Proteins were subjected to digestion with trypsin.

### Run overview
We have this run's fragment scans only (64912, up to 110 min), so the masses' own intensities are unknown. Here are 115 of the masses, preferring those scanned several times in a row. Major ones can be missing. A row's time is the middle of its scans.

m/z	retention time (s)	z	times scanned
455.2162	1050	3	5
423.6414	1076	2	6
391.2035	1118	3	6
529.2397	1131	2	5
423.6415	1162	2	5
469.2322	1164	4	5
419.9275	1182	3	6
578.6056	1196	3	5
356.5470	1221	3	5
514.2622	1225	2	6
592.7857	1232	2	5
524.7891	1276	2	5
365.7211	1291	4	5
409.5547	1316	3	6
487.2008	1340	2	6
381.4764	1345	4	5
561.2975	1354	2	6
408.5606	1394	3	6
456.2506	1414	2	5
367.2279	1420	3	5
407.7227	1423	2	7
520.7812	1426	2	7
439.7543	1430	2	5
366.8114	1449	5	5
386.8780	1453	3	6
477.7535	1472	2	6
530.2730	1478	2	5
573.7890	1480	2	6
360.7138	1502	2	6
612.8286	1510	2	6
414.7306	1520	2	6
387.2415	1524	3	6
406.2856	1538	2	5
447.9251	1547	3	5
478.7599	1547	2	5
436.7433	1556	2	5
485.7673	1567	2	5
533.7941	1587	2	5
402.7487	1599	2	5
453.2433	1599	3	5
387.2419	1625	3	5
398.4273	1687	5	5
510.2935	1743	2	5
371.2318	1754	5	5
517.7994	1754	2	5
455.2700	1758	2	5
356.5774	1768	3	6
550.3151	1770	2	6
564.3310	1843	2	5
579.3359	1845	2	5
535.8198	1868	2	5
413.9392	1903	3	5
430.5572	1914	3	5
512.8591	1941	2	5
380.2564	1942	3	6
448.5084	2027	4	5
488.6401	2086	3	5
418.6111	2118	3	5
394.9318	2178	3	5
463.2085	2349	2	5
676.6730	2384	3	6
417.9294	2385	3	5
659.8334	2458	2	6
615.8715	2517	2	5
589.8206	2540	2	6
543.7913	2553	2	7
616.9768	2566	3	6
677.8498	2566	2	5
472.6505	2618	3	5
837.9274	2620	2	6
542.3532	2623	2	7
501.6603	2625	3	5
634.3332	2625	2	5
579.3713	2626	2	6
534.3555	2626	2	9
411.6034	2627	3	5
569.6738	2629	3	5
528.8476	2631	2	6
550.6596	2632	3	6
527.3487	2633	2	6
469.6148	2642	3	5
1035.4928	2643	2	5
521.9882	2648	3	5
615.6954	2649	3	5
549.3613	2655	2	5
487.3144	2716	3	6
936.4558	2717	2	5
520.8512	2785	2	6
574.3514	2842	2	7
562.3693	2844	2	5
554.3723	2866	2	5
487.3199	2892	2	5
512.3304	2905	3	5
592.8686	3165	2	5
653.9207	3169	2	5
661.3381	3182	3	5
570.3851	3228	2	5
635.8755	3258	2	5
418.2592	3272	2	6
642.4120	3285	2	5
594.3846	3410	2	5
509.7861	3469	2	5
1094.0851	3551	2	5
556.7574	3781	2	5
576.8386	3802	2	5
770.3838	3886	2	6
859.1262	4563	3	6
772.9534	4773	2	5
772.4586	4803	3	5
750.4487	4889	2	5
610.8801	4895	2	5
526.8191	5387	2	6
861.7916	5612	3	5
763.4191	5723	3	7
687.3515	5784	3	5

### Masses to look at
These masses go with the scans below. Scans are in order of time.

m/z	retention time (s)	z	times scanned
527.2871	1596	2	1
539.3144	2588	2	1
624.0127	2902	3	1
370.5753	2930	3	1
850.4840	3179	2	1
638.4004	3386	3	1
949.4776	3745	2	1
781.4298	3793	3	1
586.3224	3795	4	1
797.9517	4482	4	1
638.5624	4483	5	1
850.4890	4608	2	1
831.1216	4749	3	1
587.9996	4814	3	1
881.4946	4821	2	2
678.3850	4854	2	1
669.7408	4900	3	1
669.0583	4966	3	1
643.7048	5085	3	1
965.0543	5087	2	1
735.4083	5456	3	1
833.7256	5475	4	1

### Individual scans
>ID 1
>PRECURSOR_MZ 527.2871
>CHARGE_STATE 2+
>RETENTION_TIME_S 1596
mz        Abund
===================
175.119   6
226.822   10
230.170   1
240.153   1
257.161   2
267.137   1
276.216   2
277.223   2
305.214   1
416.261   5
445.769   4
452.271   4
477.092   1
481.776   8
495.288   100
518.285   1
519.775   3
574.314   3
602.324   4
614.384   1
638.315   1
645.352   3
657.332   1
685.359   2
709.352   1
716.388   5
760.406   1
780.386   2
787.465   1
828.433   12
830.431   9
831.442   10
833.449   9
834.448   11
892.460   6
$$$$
Peak labels: 175.119: y1 | 416.261: y4 | 602.324: y6 | 638.315: b3 | 709.352: b4 | 780.386: b5 | 257.161: y2-NH3 | 574.314: b3-CH4SO | 645.352: b4-CH4SO | 716.388: b5-CH4SO | 495.288: parent-CH4SO²⁺ | 518.285: parent-H2O²⁺ | 305.214: whole tag
Possible identities:
- (+304.21)-M(+15.99)GEAAVR (prob. 0.90)

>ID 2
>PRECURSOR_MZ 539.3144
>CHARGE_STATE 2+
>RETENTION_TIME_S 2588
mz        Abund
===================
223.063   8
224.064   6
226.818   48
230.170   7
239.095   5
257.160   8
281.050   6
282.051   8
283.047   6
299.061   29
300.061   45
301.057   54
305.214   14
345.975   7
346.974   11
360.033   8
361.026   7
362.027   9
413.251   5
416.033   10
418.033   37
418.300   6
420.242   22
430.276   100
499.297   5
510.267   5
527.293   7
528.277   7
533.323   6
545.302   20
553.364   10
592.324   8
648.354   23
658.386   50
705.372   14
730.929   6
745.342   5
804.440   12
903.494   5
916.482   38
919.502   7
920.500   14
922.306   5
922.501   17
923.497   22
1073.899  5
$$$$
Peak labels: 430.276: y4 | 545.302: y5 | 658.386: y6 | 420.242: b1 | 533.323: b2 | 648.354: b3 | 705.372: b4 | 804.440: b5 | 257.160: y2-NH3 | 413.251: y4-NH3 | 528.277: y5-NH3 | 305.214: whole tag
Possible identities:
- (+304.21)-DIN(+0.98)GVVR (prob. 0.99)

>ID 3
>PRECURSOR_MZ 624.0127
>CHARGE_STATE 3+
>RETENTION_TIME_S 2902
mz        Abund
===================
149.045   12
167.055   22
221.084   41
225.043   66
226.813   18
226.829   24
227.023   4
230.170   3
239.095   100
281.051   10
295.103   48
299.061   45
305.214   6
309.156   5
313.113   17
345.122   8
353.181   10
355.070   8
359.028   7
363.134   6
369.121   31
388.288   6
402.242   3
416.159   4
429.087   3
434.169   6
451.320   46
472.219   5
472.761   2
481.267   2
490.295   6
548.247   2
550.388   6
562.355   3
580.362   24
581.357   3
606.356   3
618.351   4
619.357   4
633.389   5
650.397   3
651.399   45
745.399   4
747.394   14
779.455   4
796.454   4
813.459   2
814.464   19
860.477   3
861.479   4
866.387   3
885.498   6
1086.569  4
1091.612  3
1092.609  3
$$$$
Peak labels: none
Possible identities: none found

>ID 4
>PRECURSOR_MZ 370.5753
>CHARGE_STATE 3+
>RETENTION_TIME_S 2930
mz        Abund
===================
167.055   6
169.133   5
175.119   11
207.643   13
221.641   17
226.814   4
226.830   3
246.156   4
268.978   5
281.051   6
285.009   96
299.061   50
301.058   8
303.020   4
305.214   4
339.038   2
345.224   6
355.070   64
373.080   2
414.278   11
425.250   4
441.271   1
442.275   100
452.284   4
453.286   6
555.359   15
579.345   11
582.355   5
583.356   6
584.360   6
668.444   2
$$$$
Peak labels: 175.119: y1 | 246.156: y2 | 345.224: y3 | 442.275: b1 | 221.641: b1²⁺ | 555.359: b2 | 668.444: b3 | 425.250: y4-NH3 | 414.278: a1 | 305.214: whole tag
Possible identities:
- (+304.21)-HLLPVAR (prob. 0.99)

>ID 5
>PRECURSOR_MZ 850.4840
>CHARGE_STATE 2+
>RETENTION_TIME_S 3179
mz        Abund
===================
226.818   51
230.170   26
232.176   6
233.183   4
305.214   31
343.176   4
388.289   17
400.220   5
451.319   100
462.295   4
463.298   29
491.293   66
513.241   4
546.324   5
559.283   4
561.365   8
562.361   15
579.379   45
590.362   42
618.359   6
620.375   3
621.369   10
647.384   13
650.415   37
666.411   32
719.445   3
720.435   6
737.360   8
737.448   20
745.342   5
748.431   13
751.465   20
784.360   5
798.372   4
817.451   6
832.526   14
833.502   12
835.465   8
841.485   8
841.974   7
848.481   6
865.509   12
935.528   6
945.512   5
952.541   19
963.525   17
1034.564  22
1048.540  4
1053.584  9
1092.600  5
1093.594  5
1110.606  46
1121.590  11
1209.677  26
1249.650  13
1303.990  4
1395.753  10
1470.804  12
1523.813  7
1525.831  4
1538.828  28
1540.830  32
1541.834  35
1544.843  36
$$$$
Peak labels: 451.319: y1 | 579.379: y2 | 666.411: y3 | 737.448: y4 | 865.509: y5 | 952.541: y6 | 1053.584: y7 | 1110.606: y8 | 1209.677: y9 | 491.293: b1 | 590.362: b2 | 647.384: b3 | 748.431: b4 | 835.465: b5 | 963.525: b6 | 1034.564: b7 | 1121.590: b8 | 1249.650: b9 | 561.365: y2-H2O | 848.481: y5-NH3 | 1092.600: y8-H2O | 817.451: b5-H2O | 945.512: b6-H2O | 463.298: a1 | 720.435: a4 | 935.528: a6 | 1093.594: a8 | 841.485: parent-H2O²⁺ | 841.974: parent-NH3²⁺ | 305.214: whole tag
Possible identities:
- (+304.21)-WVGTSQASQK(+304.21) (prob. 0.99)

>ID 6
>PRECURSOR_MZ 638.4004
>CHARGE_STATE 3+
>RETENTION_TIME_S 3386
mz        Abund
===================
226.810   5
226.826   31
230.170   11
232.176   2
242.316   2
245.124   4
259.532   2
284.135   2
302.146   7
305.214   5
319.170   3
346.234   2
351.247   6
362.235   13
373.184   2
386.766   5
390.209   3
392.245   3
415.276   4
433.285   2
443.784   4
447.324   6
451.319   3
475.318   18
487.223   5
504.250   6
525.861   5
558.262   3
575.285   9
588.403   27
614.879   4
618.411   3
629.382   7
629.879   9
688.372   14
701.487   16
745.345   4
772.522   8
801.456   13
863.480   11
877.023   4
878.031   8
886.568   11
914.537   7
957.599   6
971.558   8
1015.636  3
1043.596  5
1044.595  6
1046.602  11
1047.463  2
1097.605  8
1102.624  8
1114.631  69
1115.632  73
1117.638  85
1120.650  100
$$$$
Peak labels: 451.319: y1 | 863.480: y5 | 392.245: b1 | 618.411: b3 | 525.861: b4²⁺ | 305.214: whole tag
Possible identities:
- (+304.21)-SLLK(+304.21)PGEEK(+304.21) (prob. 0.90)
Likely also present: (+304.21)-GIILAGGAGSR [z=2] - 319.170: y3 | 390.209: y4 | 475.318: b2 | 504.250: y6 | 575.285: y7 | 588.403: b3 | 688.372: y8 | 701.487: b4 | 772.522: b5 | 801.456: y9 | 886.568: b7 | 914.537: y10 | 957.599: b8

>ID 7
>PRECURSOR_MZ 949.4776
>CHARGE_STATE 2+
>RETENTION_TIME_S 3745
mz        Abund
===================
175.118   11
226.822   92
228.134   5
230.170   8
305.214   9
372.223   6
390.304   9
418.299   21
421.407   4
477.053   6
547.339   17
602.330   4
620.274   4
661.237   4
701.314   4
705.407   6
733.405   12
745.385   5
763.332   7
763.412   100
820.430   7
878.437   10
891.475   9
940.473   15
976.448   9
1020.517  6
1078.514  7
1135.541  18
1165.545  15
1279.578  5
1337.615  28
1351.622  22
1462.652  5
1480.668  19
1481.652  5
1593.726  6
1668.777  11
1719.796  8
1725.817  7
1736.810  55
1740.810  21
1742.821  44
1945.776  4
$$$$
Peak labels: 175.118: y1 | 763.412: y7 | 878.437: y8 | 1078.514: y10 | 1165.545: y11 | 1351.622: y13 | 1480.668: y14 | 418.299: b1 | 547.339: b2 | 733.405: b4 | 820.430: b5 | 891.475: b6 | 1020.517: b7 | 1135.541: b8 | 1279.578: b10 | 372.223: y3-NH3 | 602.330: y5-NH3 | 1462.652: y14-H2O | 390.304: a1 | 705.407: a4 | 940.473: parent-H2O²⁺ | 305.214: whole tag
Possible identities:
- (+304.21)-LEGESAEDGSVMTLR (prob. 0.99)

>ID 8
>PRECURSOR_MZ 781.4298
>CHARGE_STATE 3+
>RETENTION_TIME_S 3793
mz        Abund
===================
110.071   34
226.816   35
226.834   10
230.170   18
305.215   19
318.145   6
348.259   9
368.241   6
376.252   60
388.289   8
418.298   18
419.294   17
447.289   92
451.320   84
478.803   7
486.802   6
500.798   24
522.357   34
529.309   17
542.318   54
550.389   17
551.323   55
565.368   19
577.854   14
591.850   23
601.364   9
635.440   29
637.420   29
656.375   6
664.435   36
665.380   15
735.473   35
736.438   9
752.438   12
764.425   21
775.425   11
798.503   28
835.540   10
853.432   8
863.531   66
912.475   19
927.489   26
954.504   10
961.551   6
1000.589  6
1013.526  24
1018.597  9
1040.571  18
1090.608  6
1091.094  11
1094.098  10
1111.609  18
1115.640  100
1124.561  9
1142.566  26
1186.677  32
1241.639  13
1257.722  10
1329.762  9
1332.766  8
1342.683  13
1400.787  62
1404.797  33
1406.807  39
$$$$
Peak labels: 451.320: y1 | 550.389: y2 | 637.420: y3 | 912.475: y5 | 1013.526: y6 | 1142.566: y7 | 1241.639: y8 | 1342.683: y9 | 418.298: b1 | 565.368: b2 | 664.435: b3 | 735.473: b4 | 863.531: b5 | 1000.589: b6 | 500.798: b6²⁺ | 551.323: b7²⁺ | 665.380: b9²⁺ | 853.432: b12²⁺ | 1124.561: y7-H2O | 542.318: b7-H2O²⁺ | 591.850: b8-H2O²⁺ | 656.375: b9-H2O²⁺ | 835.540: a5 | 775.425: parent-H2O³⁺ | 110.071: imm(H) | 305.215: whole tag
Possible identities:
- (+304.21)-IFVAQHTVETC(+57.02)DSVK(+304.21) (prob. 0.99)
Likely also present: (+304.21)-AAPGYYLAK(+304.21) [z=2] - 447.289: b2 | 522.357: y2 | 601.364: b4 | 635.440: y3 | 764.425: b5 | 798.503: y4 | 927.489: b6 | 1040.571: b7 | 1111.609: b8 | 1115.640: y7 | 1186.677: y8

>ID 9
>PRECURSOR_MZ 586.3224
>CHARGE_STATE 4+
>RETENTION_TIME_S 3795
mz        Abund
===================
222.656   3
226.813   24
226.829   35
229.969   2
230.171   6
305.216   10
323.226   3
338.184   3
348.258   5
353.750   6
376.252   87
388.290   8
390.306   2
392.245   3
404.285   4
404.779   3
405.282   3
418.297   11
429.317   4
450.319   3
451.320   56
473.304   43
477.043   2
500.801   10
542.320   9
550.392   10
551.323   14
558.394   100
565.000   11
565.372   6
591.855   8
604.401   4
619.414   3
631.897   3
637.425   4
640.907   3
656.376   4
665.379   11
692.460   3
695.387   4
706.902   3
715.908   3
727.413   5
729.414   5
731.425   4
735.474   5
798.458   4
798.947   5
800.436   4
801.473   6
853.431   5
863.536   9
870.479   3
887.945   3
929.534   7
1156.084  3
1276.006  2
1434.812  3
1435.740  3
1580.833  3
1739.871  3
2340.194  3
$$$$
The same neutral mass as scan 8, in a different charge state and at about the same time. Recurring here: that scan's b5, b6²⁺, b7²⁺, b9²⁺, b12²⁺, y1, y2 and y3.
Peak labels: 451.320: y1 | 550.392: y2 | 637.425: y3 | 418.297: b1 | 565.372: b2 | 735.474: b4 | 863.536: b5 | 500.801: b6²⁺ | 551.323: b7²⁺ | 665.379: b9²⁺ | 715.908: b10²⁺ | 853.431: b12²⁺ | 619.414: y3-H2O | 542.320: b7-H2O²⁺ | 591.855: b8-H2O²⁺ | 656.376: b9-H2O²⁺ | 706.902: b10-H2O²⁺ | 887.945: b13-H2O²⁺ | 390.306: a1 | 338.184: int. HTV | 305.216: whole tag
Possible identities:
- (+304.21)-IFVAQHTVETC(+57.02)DSVK(+304.21) (prob. 0.99)

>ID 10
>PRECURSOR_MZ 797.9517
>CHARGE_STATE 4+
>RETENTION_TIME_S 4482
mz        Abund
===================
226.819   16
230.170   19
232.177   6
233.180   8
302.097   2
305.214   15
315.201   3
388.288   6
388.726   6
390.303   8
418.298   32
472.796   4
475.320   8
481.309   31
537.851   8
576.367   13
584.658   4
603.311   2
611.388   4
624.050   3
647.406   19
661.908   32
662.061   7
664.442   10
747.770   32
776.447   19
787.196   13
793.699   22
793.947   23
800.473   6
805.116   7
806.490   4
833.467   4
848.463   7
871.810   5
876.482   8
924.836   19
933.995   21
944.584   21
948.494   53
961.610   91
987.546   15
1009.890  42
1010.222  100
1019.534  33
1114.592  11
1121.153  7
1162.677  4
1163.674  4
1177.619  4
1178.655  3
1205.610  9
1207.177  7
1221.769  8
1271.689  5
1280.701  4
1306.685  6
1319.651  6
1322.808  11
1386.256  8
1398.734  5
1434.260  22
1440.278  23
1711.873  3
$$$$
Peak labels: 664.442: y3 | 961.610: y6 | 481.309: y6²⁺ | 537.851: y7²⁺ | 1221.769: y8 | 611.388: y8²⁺ | 1322.808: y9 | 661.908: y9²⁺ | 624.050: y11³⁺ | 662.061: y12³⁺ | 1121.153: y14²⁺ | 747.770: y14³⁺ | 1178.655: y15²⁺ | 1207.177: y16²⁺ | 805.116: y16³⁺ | 1271.689: y17²⁺ | 871.810: y18³⁺ | 1386.256: y20²⁺ | 418.298: b1 | 475.320: b2 | 576.367: b3 | 647.406: b4 | 776.447: b5 | 833.467: b6 | 948.494: b7 | 1019.534: b8 | 1205.610: b9 | 1319.651: b10 | 876.482: b11²⁺ | 933.995: b12²⁺ | 1114.592: b15²⁺ | 944.584: y6-NH3 | 472.796: y6-NH3²⁺ | 390.303: a1 | 1177.619: a9 | 793.699: parent-NH3⁴⁺ | 302.097: int. EGD | 848.463: int. WNK(+304.21)D | 305.214: whole tag | 793.947: parent-NH3⁴⁺ isotope
Possible identities:
- (+304.21)-LGTAEGDAWNK(+304.21)DTFIPTVGK(+304.21)R (prob. 0.99)

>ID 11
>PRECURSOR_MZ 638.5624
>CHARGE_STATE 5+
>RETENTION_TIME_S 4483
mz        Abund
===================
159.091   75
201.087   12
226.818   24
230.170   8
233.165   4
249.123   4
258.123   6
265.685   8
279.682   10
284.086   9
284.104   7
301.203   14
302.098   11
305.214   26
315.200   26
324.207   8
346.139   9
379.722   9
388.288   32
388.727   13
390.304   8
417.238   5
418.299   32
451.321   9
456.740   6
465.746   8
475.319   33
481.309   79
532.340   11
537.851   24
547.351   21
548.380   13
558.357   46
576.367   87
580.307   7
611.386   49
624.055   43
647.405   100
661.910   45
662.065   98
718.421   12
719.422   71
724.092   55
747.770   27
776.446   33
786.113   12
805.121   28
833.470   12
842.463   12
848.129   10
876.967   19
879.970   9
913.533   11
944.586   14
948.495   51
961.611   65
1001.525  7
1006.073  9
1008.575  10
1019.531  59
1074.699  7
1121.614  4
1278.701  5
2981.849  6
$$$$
The same neutral mass as scan 10, at another charge and at about the same time. The peaks in common include scan 10's y6²⁺, y7²⁺, y8²⁺, y9²⁺, y11³⁺, y12³⁺, y14³⁺ and y16³⁺.
Peak labels: 961.611: y6 | 481.309: y6²⁺ | 1074.699: y7 | 537.851: y7²⁺ | 611.386: y8²⁺ | 661.910: y9²⁺ | 719.422: y10²⁺ | 624.055: y11³⁺ | 662.065: y12³⁺ | 724.092: y13³⁺ | 747.770: y14³⁺ | 786.113: y15³⁺ | 805.121: y16³⁺ | 848.129: y17³⁺ | 418.299: b1 | 475.319: b2 | 576.367: b3 | 647.405: b4 | 776.446: b5 | 833.470: b6 | 948.495: b7 | 1019.531: b8 | 944.586: y6-NH3 | 558.357: b3-H2O | 1001.525: b8-H2O | 390.304: a1 | 201.087: int. AE | 249.123: int. TF | 258.123: int. AW | 284.086: int. EGD-H2O | 302.098: int. EGD | 547.351: int. NK(+304.21) | 159.091: imm(W) | 305.214: whole tag
Possible identities:
- (+304.21)-LGTAEGDAWNK(+304.21)DTFIPTVGK(+304.21)R (prob. 0.99)

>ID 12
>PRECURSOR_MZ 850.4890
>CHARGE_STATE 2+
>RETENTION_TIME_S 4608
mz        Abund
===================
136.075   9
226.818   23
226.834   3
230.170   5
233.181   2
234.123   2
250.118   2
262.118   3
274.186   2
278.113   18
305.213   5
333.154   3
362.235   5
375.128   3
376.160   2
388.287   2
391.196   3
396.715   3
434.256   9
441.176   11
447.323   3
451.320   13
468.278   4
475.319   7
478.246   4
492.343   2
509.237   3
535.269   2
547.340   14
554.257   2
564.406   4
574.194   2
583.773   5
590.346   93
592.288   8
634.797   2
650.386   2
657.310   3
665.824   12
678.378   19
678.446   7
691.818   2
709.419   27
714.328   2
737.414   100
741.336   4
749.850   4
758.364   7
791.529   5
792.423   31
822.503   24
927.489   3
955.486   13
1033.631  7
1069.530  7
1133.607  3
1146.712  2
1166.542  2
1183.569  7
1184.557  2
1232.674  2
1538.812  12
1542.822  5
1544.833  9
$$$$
Peak labels: 451.320: y1 | 564.406: y2 | 678.446: y3 | 791.529: y4 | 1033.631: y6 | 1146.712: y7 | 278.113: b2 | 441.176: b3 | 554.257: b4 | 250.118: a2 | 136.075: imm(Y) | 305.213: whole tag
Possible identities:
- YNYLINQLNIK(+304.21) (prob. 0.90)

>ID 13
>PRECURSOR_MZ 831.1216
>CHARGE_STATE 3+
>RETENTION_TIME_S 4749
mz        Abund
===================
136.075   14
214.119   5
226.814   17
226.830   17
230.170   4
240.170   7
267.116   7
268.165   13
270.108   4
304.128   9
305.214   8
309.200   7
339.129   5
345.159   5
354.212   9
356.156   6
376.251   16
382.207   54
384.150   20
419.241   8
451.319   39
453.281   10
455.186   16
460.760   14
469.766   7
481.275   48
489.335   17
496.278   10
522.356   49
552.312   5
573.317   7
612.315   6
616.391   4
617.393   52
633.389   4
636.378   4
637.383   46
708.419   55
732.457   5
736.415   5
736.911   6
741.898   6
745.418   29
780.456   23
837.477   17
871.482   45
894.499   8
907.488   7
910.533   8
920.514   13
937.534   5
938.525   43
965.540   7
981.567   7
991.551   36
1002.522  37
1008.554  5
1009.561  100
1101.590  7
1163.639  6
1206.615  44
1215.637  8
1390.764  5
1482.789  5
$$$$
Peak labels: 451.319: y1 | 522.356: y2 | 637.383: y3 | 708.419: y4 | 871.482: y5 | 1002.522: y6 | 1101.590: y7 | 1215.637: y8 | 1482.789: y11 | 741.898: y11²⁺ | 376.251: b1 | 489.335: b2 | 617.393: b3 | 780.456: b4 | 837.477: b5 | 938.525: b6 | 1009.561: b7 | 1163.639: b9 | 1390.764: b11 | 920.514: b6-H2O | 991.551: b7-H2O | 910.533: a6 | 981.567: a7 | 214.119: int. NV | 268.165: int. PGL | 345.159: int. NVM | 382.207: int. PGLN | 481.275: int. PGLNV | 612.315: int. PGLNVM | 136.075: imm(Y) | 305.214: whole tag
Possible identities:
- (+304.21)-ALQYGTAPGLNVMYADAK(+304.21) (prob. 0.99)

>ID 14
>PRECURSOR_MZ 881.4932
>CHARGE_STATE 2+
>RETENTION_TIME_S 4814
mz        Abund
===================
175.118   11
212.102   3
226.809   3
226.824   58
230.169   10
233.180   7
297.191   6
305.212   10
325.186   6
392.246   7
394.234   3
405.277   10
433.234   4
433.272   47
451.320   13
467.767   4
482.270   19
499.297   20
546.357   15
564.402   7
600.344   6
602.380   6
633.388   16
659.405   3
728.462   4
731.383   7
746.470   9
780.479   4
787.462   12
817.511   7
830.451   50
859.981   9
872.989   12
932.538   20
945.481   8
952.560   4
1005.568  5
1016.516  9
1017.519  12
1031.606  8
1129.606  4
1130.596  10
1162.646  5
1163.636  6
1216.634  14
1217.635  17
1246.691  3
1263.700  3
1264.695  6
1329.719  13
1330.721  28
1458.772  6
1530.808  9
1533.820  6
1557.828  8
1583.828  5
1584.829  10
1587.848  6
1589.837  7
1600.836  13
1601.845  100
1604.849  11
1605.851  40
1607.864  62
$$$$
Peak labels: 175.118: y1 | 499.297: y5 | 600.344: y6 | 731.383: y7 | 830.451: y8 | 945.481: y9 | 1016.516: y10 | 1129.606: y11 | 1216.634: y12 | 1329.719: y13 | 433.272: b1 | 546.357: b2 | 633.388: b3 | 746.470: b4 | 817.511: b5 | 932.538: b6 | 1031.606: b7 | 1162.646: b8 | 1263.700: b9 | 482.270: y5-NH3 | 728.462: b4-H2O | 405.277: a1 | 872.989: parent-NH3²⁺ | 212.102: int. PGG | 325.186: int. PGGI | 305.212: whole tag | 1217.635: y12 isotope
Possible identities:
- (+304.21)-QLSIADVMTPGGIR (prob. 0.99)
Likely also present: (+304.21)-SPLGQFAQLGGTQTTATDLK(+304.21) [z=3] - 451.320: y1 | 564.402: y2 | 602.380: b3 | 659.405: b4 | 780.479: y4 | 787.462: b5 | 952.560: y6 | 1005.568: b7

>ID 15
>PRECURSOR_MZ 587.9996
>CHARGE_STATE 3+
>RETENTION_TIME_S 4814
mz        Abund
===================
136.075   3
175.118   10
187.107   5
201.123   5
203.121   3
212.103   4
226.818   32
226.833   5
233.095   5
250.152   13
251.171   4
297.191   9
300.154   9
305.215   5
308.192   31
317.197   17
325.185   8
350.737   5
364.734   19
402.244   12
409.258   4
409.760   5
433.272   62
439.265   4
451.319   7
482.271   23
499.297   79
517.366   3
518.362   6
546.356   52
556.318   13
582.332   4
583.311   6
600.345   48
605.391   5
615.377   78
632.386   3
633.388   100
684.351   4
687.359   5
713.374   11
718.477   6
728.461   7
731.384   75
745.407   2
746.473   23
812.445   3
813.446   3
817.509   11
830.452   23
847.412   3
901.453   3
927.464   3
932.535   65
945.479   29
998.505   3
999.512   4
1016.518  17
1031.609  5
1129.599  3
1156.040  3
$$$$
Same neutral mass as scan 14, in a different charge state and at about the same time. Shared peaks include scan 14's y1, y5, y6, y7, y8, y9, y10 and y11.
Peak labels: 175.118: y1 | 402.244: y4 | 499.297: y5 | 250.152: y5²⁺ | 600.345: y6 | 731.384: y7 | 830.452: y8 | 945.479: y9 | 1016.518: y10 | 1129.599: y11 | 433.272: b1 | 546.356: b2 | 633.388: b3 | 746.473: b4 | 817.509: b5 | 932.535: b6 | 1031.609: b7 | 482.271: y5-NH3 | 713.374: y7-H2O | 812.445: y8-H2O | 927.464: y9-H2O | 998.505: y10-H2O | 615.377: b3-H2O | 728.461: b4-H2O | 518.362: a2 | 605.391: a3 | 718.477: a4 | 201.123: int. LS | 212.103: int. PGG | 233.095: int. MT | 300.154: int. IAD | 325.185: int. PGGI | 305.215: whole tag
Possible identities:
- (+304.21)-QLSIADVMTPGGIR (prob. 0.99)

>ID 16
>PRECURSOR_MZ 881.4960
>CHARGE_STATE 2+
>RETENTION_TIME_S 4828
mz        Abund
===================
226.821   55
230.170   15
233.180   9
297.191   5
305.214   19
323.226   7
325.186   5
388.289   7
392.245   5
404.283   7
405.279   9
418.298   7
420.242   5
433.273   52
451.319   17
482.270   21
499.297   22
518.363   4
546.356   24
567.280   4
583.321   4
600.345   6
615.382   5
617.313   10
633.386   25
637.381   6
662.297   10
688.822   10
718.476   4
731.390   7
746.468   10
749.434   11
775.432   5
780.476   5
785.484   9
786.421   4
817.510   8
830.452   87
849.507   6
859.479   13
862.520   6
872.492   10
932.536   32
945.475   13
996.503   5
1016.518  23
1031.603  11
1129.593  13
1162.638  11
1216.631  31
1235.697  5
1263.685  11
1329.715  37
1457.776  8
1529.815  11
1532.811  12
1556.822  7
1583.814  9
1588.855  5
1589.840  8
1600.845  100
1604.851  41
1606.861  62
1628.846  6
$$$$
The same neutral mass as scan 15, at another charge and at about the same time. Recurring here: scan 15's b7, y5, y6, y7, y8, y9, y10 and y11.
Peak labels: 499.297: y5 | 600.345: y6 | 731.390: y7 | 830.452: y8 | 945.475: y9 | 1016.518: y10 | 1129.593: y11 | 1216.631: y12 | 1329.715: y13 | 433.273: b1 | 546.356: b2 | 633.386: b3 | 746.468: b4 | 817.510: b5 | 932.536: b6 | 1031.603: b7 | 1162.638: b8 | 1263.685: b9 | 482.270: y5-NH3 | 583.321: y6-NH3 | 615.382: b3-H2O | 1457.776: b12-NH3 | 405.279: a1 | 518.363: a2 | 718.476: a4 | 1235.697: a9 | 872.492: parent-H2O²⁺ | 325.186: int. PGGI | 305.214: whole tag
Possible identities:
- (+304.21)-QLSIADVMTPGGIR (prob. 0.99)

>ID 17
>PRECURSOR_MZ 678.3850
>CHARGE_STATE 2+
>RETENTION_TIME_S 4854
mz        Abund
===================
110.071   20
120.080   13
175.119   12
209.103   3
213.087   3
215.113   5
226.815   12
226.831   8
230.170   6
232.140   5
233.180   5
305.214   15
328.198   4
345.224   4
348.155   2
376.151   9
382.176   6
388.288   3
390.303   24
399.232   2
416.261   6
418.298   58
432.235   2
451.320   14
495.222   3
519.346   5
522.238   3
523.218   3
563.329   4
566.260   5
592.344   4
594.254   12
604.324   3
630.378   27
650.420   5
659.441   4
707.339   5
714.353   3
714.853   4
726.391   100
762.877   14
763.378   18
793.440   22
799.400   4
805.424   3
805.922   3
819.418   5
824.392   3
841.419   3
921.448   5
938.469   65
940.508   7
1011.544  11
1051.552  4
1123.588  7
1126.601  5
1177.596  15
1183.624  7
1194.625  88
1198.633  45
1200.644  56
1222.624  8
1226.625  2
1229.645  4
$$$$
Peak labels: 175.119: y1 | 232.140: y2 | 345.224: y3 | 416.261: y4 | 563.329: y5 | 726.391: y6 | 841.419: y7 | 938.469: y8 | 418.298: b1 | 630.378: b3 | 793.440: b4 | 940.508: b5 | 1011.544: b6 | 215.113: y2-NH3 | 328.198: y3-NH3 | 399.232: y4-NH3 | 824.392: y7-NH3 | 921.448: y8-NH3 | 390.303: a1 | 213.087: int. PD | 376.151: int. PDY | 382.176: int. YFA | 523.218: int. PDYF | 594.254: int. PDYFA | 707.339: int. PDYFAI | 120.080: imm(F) | 305.214: whole tag
Possible identities:
- (+304.21)-LPDYFAIGR (prob. 0.99)

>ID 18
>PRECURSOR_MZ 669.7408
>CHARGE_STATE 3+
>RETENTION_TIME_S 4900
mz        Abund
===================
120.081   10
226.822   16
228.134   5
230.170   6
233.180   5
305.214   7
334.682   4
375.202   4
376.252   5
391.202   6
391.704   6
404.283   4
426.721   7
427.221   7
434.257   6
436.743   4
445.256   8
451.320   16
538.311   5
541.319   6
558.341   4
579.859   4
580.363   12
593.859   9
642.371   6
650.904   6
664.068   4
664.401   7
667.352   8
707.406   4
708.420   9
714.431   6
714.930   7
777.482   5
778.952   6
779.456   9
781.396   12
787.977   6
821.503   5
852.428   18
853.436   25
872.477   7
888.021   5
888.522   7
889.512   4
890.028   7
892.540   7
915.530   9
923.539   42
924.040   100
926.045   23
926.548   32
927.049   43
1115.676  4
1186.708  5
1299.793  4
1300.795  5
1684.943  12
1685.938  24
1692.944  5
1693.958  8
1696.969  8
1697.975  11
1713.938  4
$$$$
Peak labels: 451.320: y1 | 580.363: y2 | 708.420: y3 | 821.503: y4 | 892.540: y5 | 434.257: b1 | 889.512: b5 | 445.256: b5²⁺ | 1115.676: b7 | 558.341: b7²⁺ | 1186.708: b8 | 593.859: b8²⁺ | 1299.793: b9 | 714.431: b10²⁺ | 778.952: b11²⁺ | 872.477: b5-NH3 | 436.743: b5-NH3²⁺ | 664.068: parent-NH3³⁺ | 305.214: whole tag | 664.401: parent-NH3³⁺ isotope | 714.930: b10²⁺ isotope | 779.456: b11²⁺ isotope | 1300.795: b9 isotope
Possible identities:
- (+304.21)-EALRDLLALQEK(+304.21) (prob. 0.99)

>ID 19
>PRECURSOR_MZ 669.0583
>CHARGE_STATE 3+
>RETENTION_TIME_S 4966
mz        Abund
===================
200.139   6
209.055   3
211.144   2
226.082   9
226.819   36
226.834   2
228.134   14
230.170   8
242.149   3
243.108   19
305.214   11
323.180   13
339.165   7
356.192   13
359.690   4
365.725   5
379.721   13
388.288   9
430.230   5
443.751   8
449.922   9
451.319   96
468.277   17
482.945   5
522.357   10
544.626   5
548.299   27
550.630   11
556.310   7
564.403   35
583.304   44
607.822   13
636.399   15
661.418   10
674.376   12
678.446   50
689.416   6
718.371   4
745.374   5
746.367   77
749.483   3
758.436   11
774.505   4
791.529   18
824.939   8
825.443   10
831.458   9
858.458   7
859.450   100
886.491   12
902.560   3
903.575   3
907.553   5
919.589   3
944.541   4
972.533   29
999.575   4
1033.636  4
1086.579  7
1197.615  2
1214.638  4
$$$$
Against scan 12, this peptide measures about 305.19 Da heavier. Recurring here: scan 12's y1, y2, y3, y4 and y6. Moved by the same mass: scan 12's b2 to 583.304, b3 to 746.367, b4 to 859.450.
Peak labels: 451.319: y1 | 564.403: y2 | 678.446: y3 | 791.529: y4 | 919.589: y5 | 1033.636: y6 | 468.277: b1 | 583.304: b2 | 746.367: b3 | 859.450: b4 | 972.533: b5 | 1086.579: b6 | 1214.638: b7 | 661.418: y3-NH3 | 774.505: y4-NH3 | 902.560: y5-NH3 | 1197.615: b7-NH3 | 718.371: a3 | 831.458: a4 | 944.541: a5 | 200.139: int. IN-CO | 228.134: int. IN | 242.149: int. QL | 243.108: int. NQ | 356.192: int. INQ | 305.214: whole tag
Possible identities:
- (+304.21)-YN(+0.98)YLINQLNIK(+304.21) (prob. 0.99)

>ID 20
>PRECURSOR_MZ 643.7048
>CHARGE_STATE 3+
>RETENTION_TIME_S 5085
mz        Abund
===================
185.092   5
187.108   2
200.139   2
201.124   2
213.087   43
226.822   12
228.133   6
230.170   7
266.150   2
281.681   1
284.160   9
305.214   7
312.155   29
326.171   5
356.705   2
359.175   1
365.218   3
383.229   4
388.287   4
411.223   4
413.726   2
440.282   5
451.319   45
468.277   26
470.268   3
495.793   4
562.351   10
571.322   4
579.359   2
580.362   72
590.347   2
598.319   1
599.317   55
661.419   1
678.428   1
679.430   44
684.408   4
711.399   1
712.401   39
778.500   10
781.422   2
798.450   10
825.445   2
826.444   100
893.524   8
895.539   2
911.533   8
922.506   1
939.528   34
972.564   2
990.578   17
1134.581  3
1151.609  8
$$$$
Peak labels: 451.319: y1 | 580.362: y2 | 679.430: y3 | 778.500: y4 | 893.524: y5 | 990.578: y6 | 495.793: y6²⁺ | 468.277: b1 | 599.317: b2 | 712.401: b3 | 826.444: b4 | 939.528: b5 | 1151.609: b7 | 562.351: y2-H2O | 281.681: y2-H2O²⁺ | 661.419: y3-H2O | 972.564: y6-H2O | 922.506: b5-NH3 | 1134.581: b7-NH3 | 440.282: a1 | 571.322: a2 | 684.408: a3 | 798.450: a4 | 911.533: a5 | 185.092: int. PD-CO | 200.139: int. LN-CO | 213.087: int. PD | 228.133: int. LN | 312.155: int. PDV | 326.171: int. LPD | 359.175: int. MLN | 411.223: int. PDVV | 305.214: whole tag
Possible identities:
- (+304.21)-YMLNLPDVVEK(+304.21) (prob. 0.99)

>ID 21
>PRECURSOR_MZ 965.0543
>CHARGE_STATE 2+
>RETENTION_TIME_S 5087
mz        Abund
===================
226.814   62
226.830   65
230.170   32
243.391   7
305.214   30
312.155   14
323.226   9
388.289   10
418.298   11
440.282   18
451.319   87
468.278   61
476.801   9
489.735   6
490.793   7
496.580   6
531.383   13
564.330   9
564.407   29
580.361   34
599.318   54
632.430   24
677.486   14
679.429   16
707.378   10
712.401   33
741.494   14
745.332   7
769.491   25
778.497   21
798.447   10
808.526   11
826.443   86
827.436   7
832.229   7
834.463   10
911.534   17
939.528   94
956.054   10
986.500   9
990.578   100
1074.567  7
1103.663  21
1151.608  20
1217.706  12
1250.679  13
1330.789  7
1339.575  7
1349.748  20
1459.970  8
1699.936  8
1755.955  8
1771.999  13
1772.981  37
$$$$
The same neutral mass as scan 20, at another charge and at about the same time. Shared peaks include that scan's b4, b5, b7, y1, y2, y3, y4 and y6.
Peak labels: 451.319: y1 | 580.361: y2 | 679.429: y3 | 778.497: y4 | 990.578: y6 | 1103.663: y7 | 1217.706: y8 | 1330.789: y9 | 468.278: b1 | 599.318: b2 | 712.401: b3 | 826.443: b4 | 939.528: b5 | 1151.608: b7 | 1250.679: b8 | 1349.748: b9 | 440.282: a1 | 798.447: a4 | 911.534: a5 | 956.054: parent-H2O²⁺ | 312.155: int. PDV | 305.214: whole tag
Possible identities:
- (+304.21)-YMLNLPDVVEK(+304.21) (prob. 0.99)
Likely also present: (+304.21)-IITHPNFNGNTLDNDIMLIK(+304.21) [z=3] - 531.383: b2 | 564.407: y2 | 632.430: b3 | 677.486: y3 | 769.491: b4 | 808.526: y4

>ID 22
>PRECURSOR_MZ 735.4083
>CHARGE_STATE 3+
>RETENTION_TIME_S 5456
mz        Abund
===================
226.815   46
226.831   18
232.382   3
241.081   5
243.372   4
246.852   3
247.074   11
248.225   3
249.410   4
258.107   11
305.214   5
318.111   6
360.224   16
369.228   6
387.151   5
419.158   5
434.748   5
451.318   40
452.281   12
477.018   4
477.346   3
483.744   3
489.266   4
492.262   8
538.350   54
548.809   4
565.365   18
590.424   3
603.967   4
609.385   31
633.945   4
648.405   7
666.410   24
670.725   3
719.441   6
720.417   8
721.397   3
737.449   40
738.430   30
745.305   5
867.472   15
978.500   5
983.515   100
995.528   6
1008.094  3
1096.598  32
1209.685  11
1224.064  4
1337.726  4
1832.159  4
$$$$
Peak labels: 451.318: y1 | 538.350: y2 | 609.385: y3 | 738.430: y4 | 867.472: y5 | 995.528: y6 | 452.281: b1 | 565.365: b2 | 666.410: b3 | 737.449: b4 | 983.515: b6 | 1096.598: b7 | 1209.685: b8 | 720.417: y4-H2O | 721.397: y4-NH3 | 978.500: y6-NH3 | 489.266: y6-H2O²⁺ | 648.405: b3-H2O | 719.441: b4-H2O | 247.074: int. MD | 258.107: int. QE | 318.111: int. AMD | 387.151: int. QEE | 419.158: int. TAMD | 305.214: whole tag
Possible identities:
- (+304.21)-FITAMDLLQEEASK(+304.21) (prob. 0.99)

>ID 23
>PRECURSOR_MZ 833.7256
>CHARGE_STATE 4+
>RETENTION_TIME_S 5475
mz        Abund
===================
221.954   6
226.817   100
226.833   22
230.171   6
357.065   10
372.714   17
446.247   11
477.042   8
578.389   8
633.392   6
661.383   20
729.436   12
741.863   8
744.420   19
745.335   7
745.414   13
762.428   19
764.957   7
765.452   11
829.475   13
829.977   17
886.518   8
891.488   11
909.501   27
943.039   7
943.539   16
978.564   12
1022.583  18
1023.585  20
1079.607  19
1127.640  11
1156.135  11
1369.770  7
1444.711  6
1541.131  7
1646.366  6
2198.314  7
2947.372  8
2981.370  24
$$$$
Peak labels: 729.436: y8²⁺ | 764.957: y9²⁺ | 829.475: y10²⁺ | 943.039: y12²⁺ | 978.564: y13²⁺ | 661.383: b4 | 762.428: b5 | 909.501: b6 | 1022.583: b7 | 1079.607: b8 | 744.420: b5-H2O | 891.488: b6-H2O | 633.392: a4 | 765.452: y9²⁺ isotope | 829.977: y10²⁺ isotope | 1023.585: b7 isotope
Possible identities:
- (+304.21)-DAGITFIGPTVANIEAMGDK(+304.21)LSAK(+304.21) (prob. 0.90)

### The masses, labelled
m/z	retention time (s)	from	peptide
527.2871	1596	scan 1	(+304.21)-M(+15.99)GEAAVR
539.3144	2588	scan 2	(+304.21)-DIN(+0.98)GVVR
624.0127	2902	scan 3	unknown
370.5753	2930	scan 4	(+304.21)-HLLPVAR
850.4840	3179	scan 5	(+304.21)-WVGTSQASQK(+304.21)
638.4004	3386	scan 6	(+304.21)-SLLK(+304.21)PGEEK(+304.21)
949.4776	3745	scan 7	(+304.21)-LEGESAEDGSVMTLR
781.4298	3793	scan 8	(+304.21)-IFVAQHTVETC(+57.02)DSVK(+304.21)
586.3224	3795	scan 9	(+304.21)-IFVAQHTVETC(+57.02)DSVK(+304.21)
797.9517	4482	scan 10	(+304.21)-LGTAEGDAWNK(+304.21)DTFIPTVGK(+304.21)R
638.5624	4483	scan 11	(+304.21)-LGTAEGDAWNK(+304.21)DTFIPTVGK(+304.21)R
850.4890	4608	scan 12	YNYLINQLNIK(+304.21)
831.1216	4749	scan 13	(+304.21)-ALQYGTAPGLNVMYADAK(+304.21)
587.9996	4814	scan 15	(+304.21)-QLSIADVMTPGGIR
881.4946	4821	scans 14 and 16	(+304.21)-QLSIADVMTPGGIR
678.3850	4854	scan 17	(+304.21)-LPDYFAIGR
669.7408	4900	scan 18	(+304.21)-EALRDLLALQEK(+304.21)
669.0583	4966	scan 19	(+304.21)-YN(+0.98)YLINQLNIK(+304.21)
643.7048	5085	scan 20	(+304.21)-YMLNLPDVVEK(+304.21)
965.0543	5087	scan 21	(+304.21)-YMLNLPDVVEK(+304.21)
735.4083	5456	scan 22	(+304.21)-FITAMDLLQEEASK(+304.21)
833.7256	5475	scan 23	(+304.21)-DAGITFIGPTVANIEAMGDK(+304.21)LSAK(+304.21)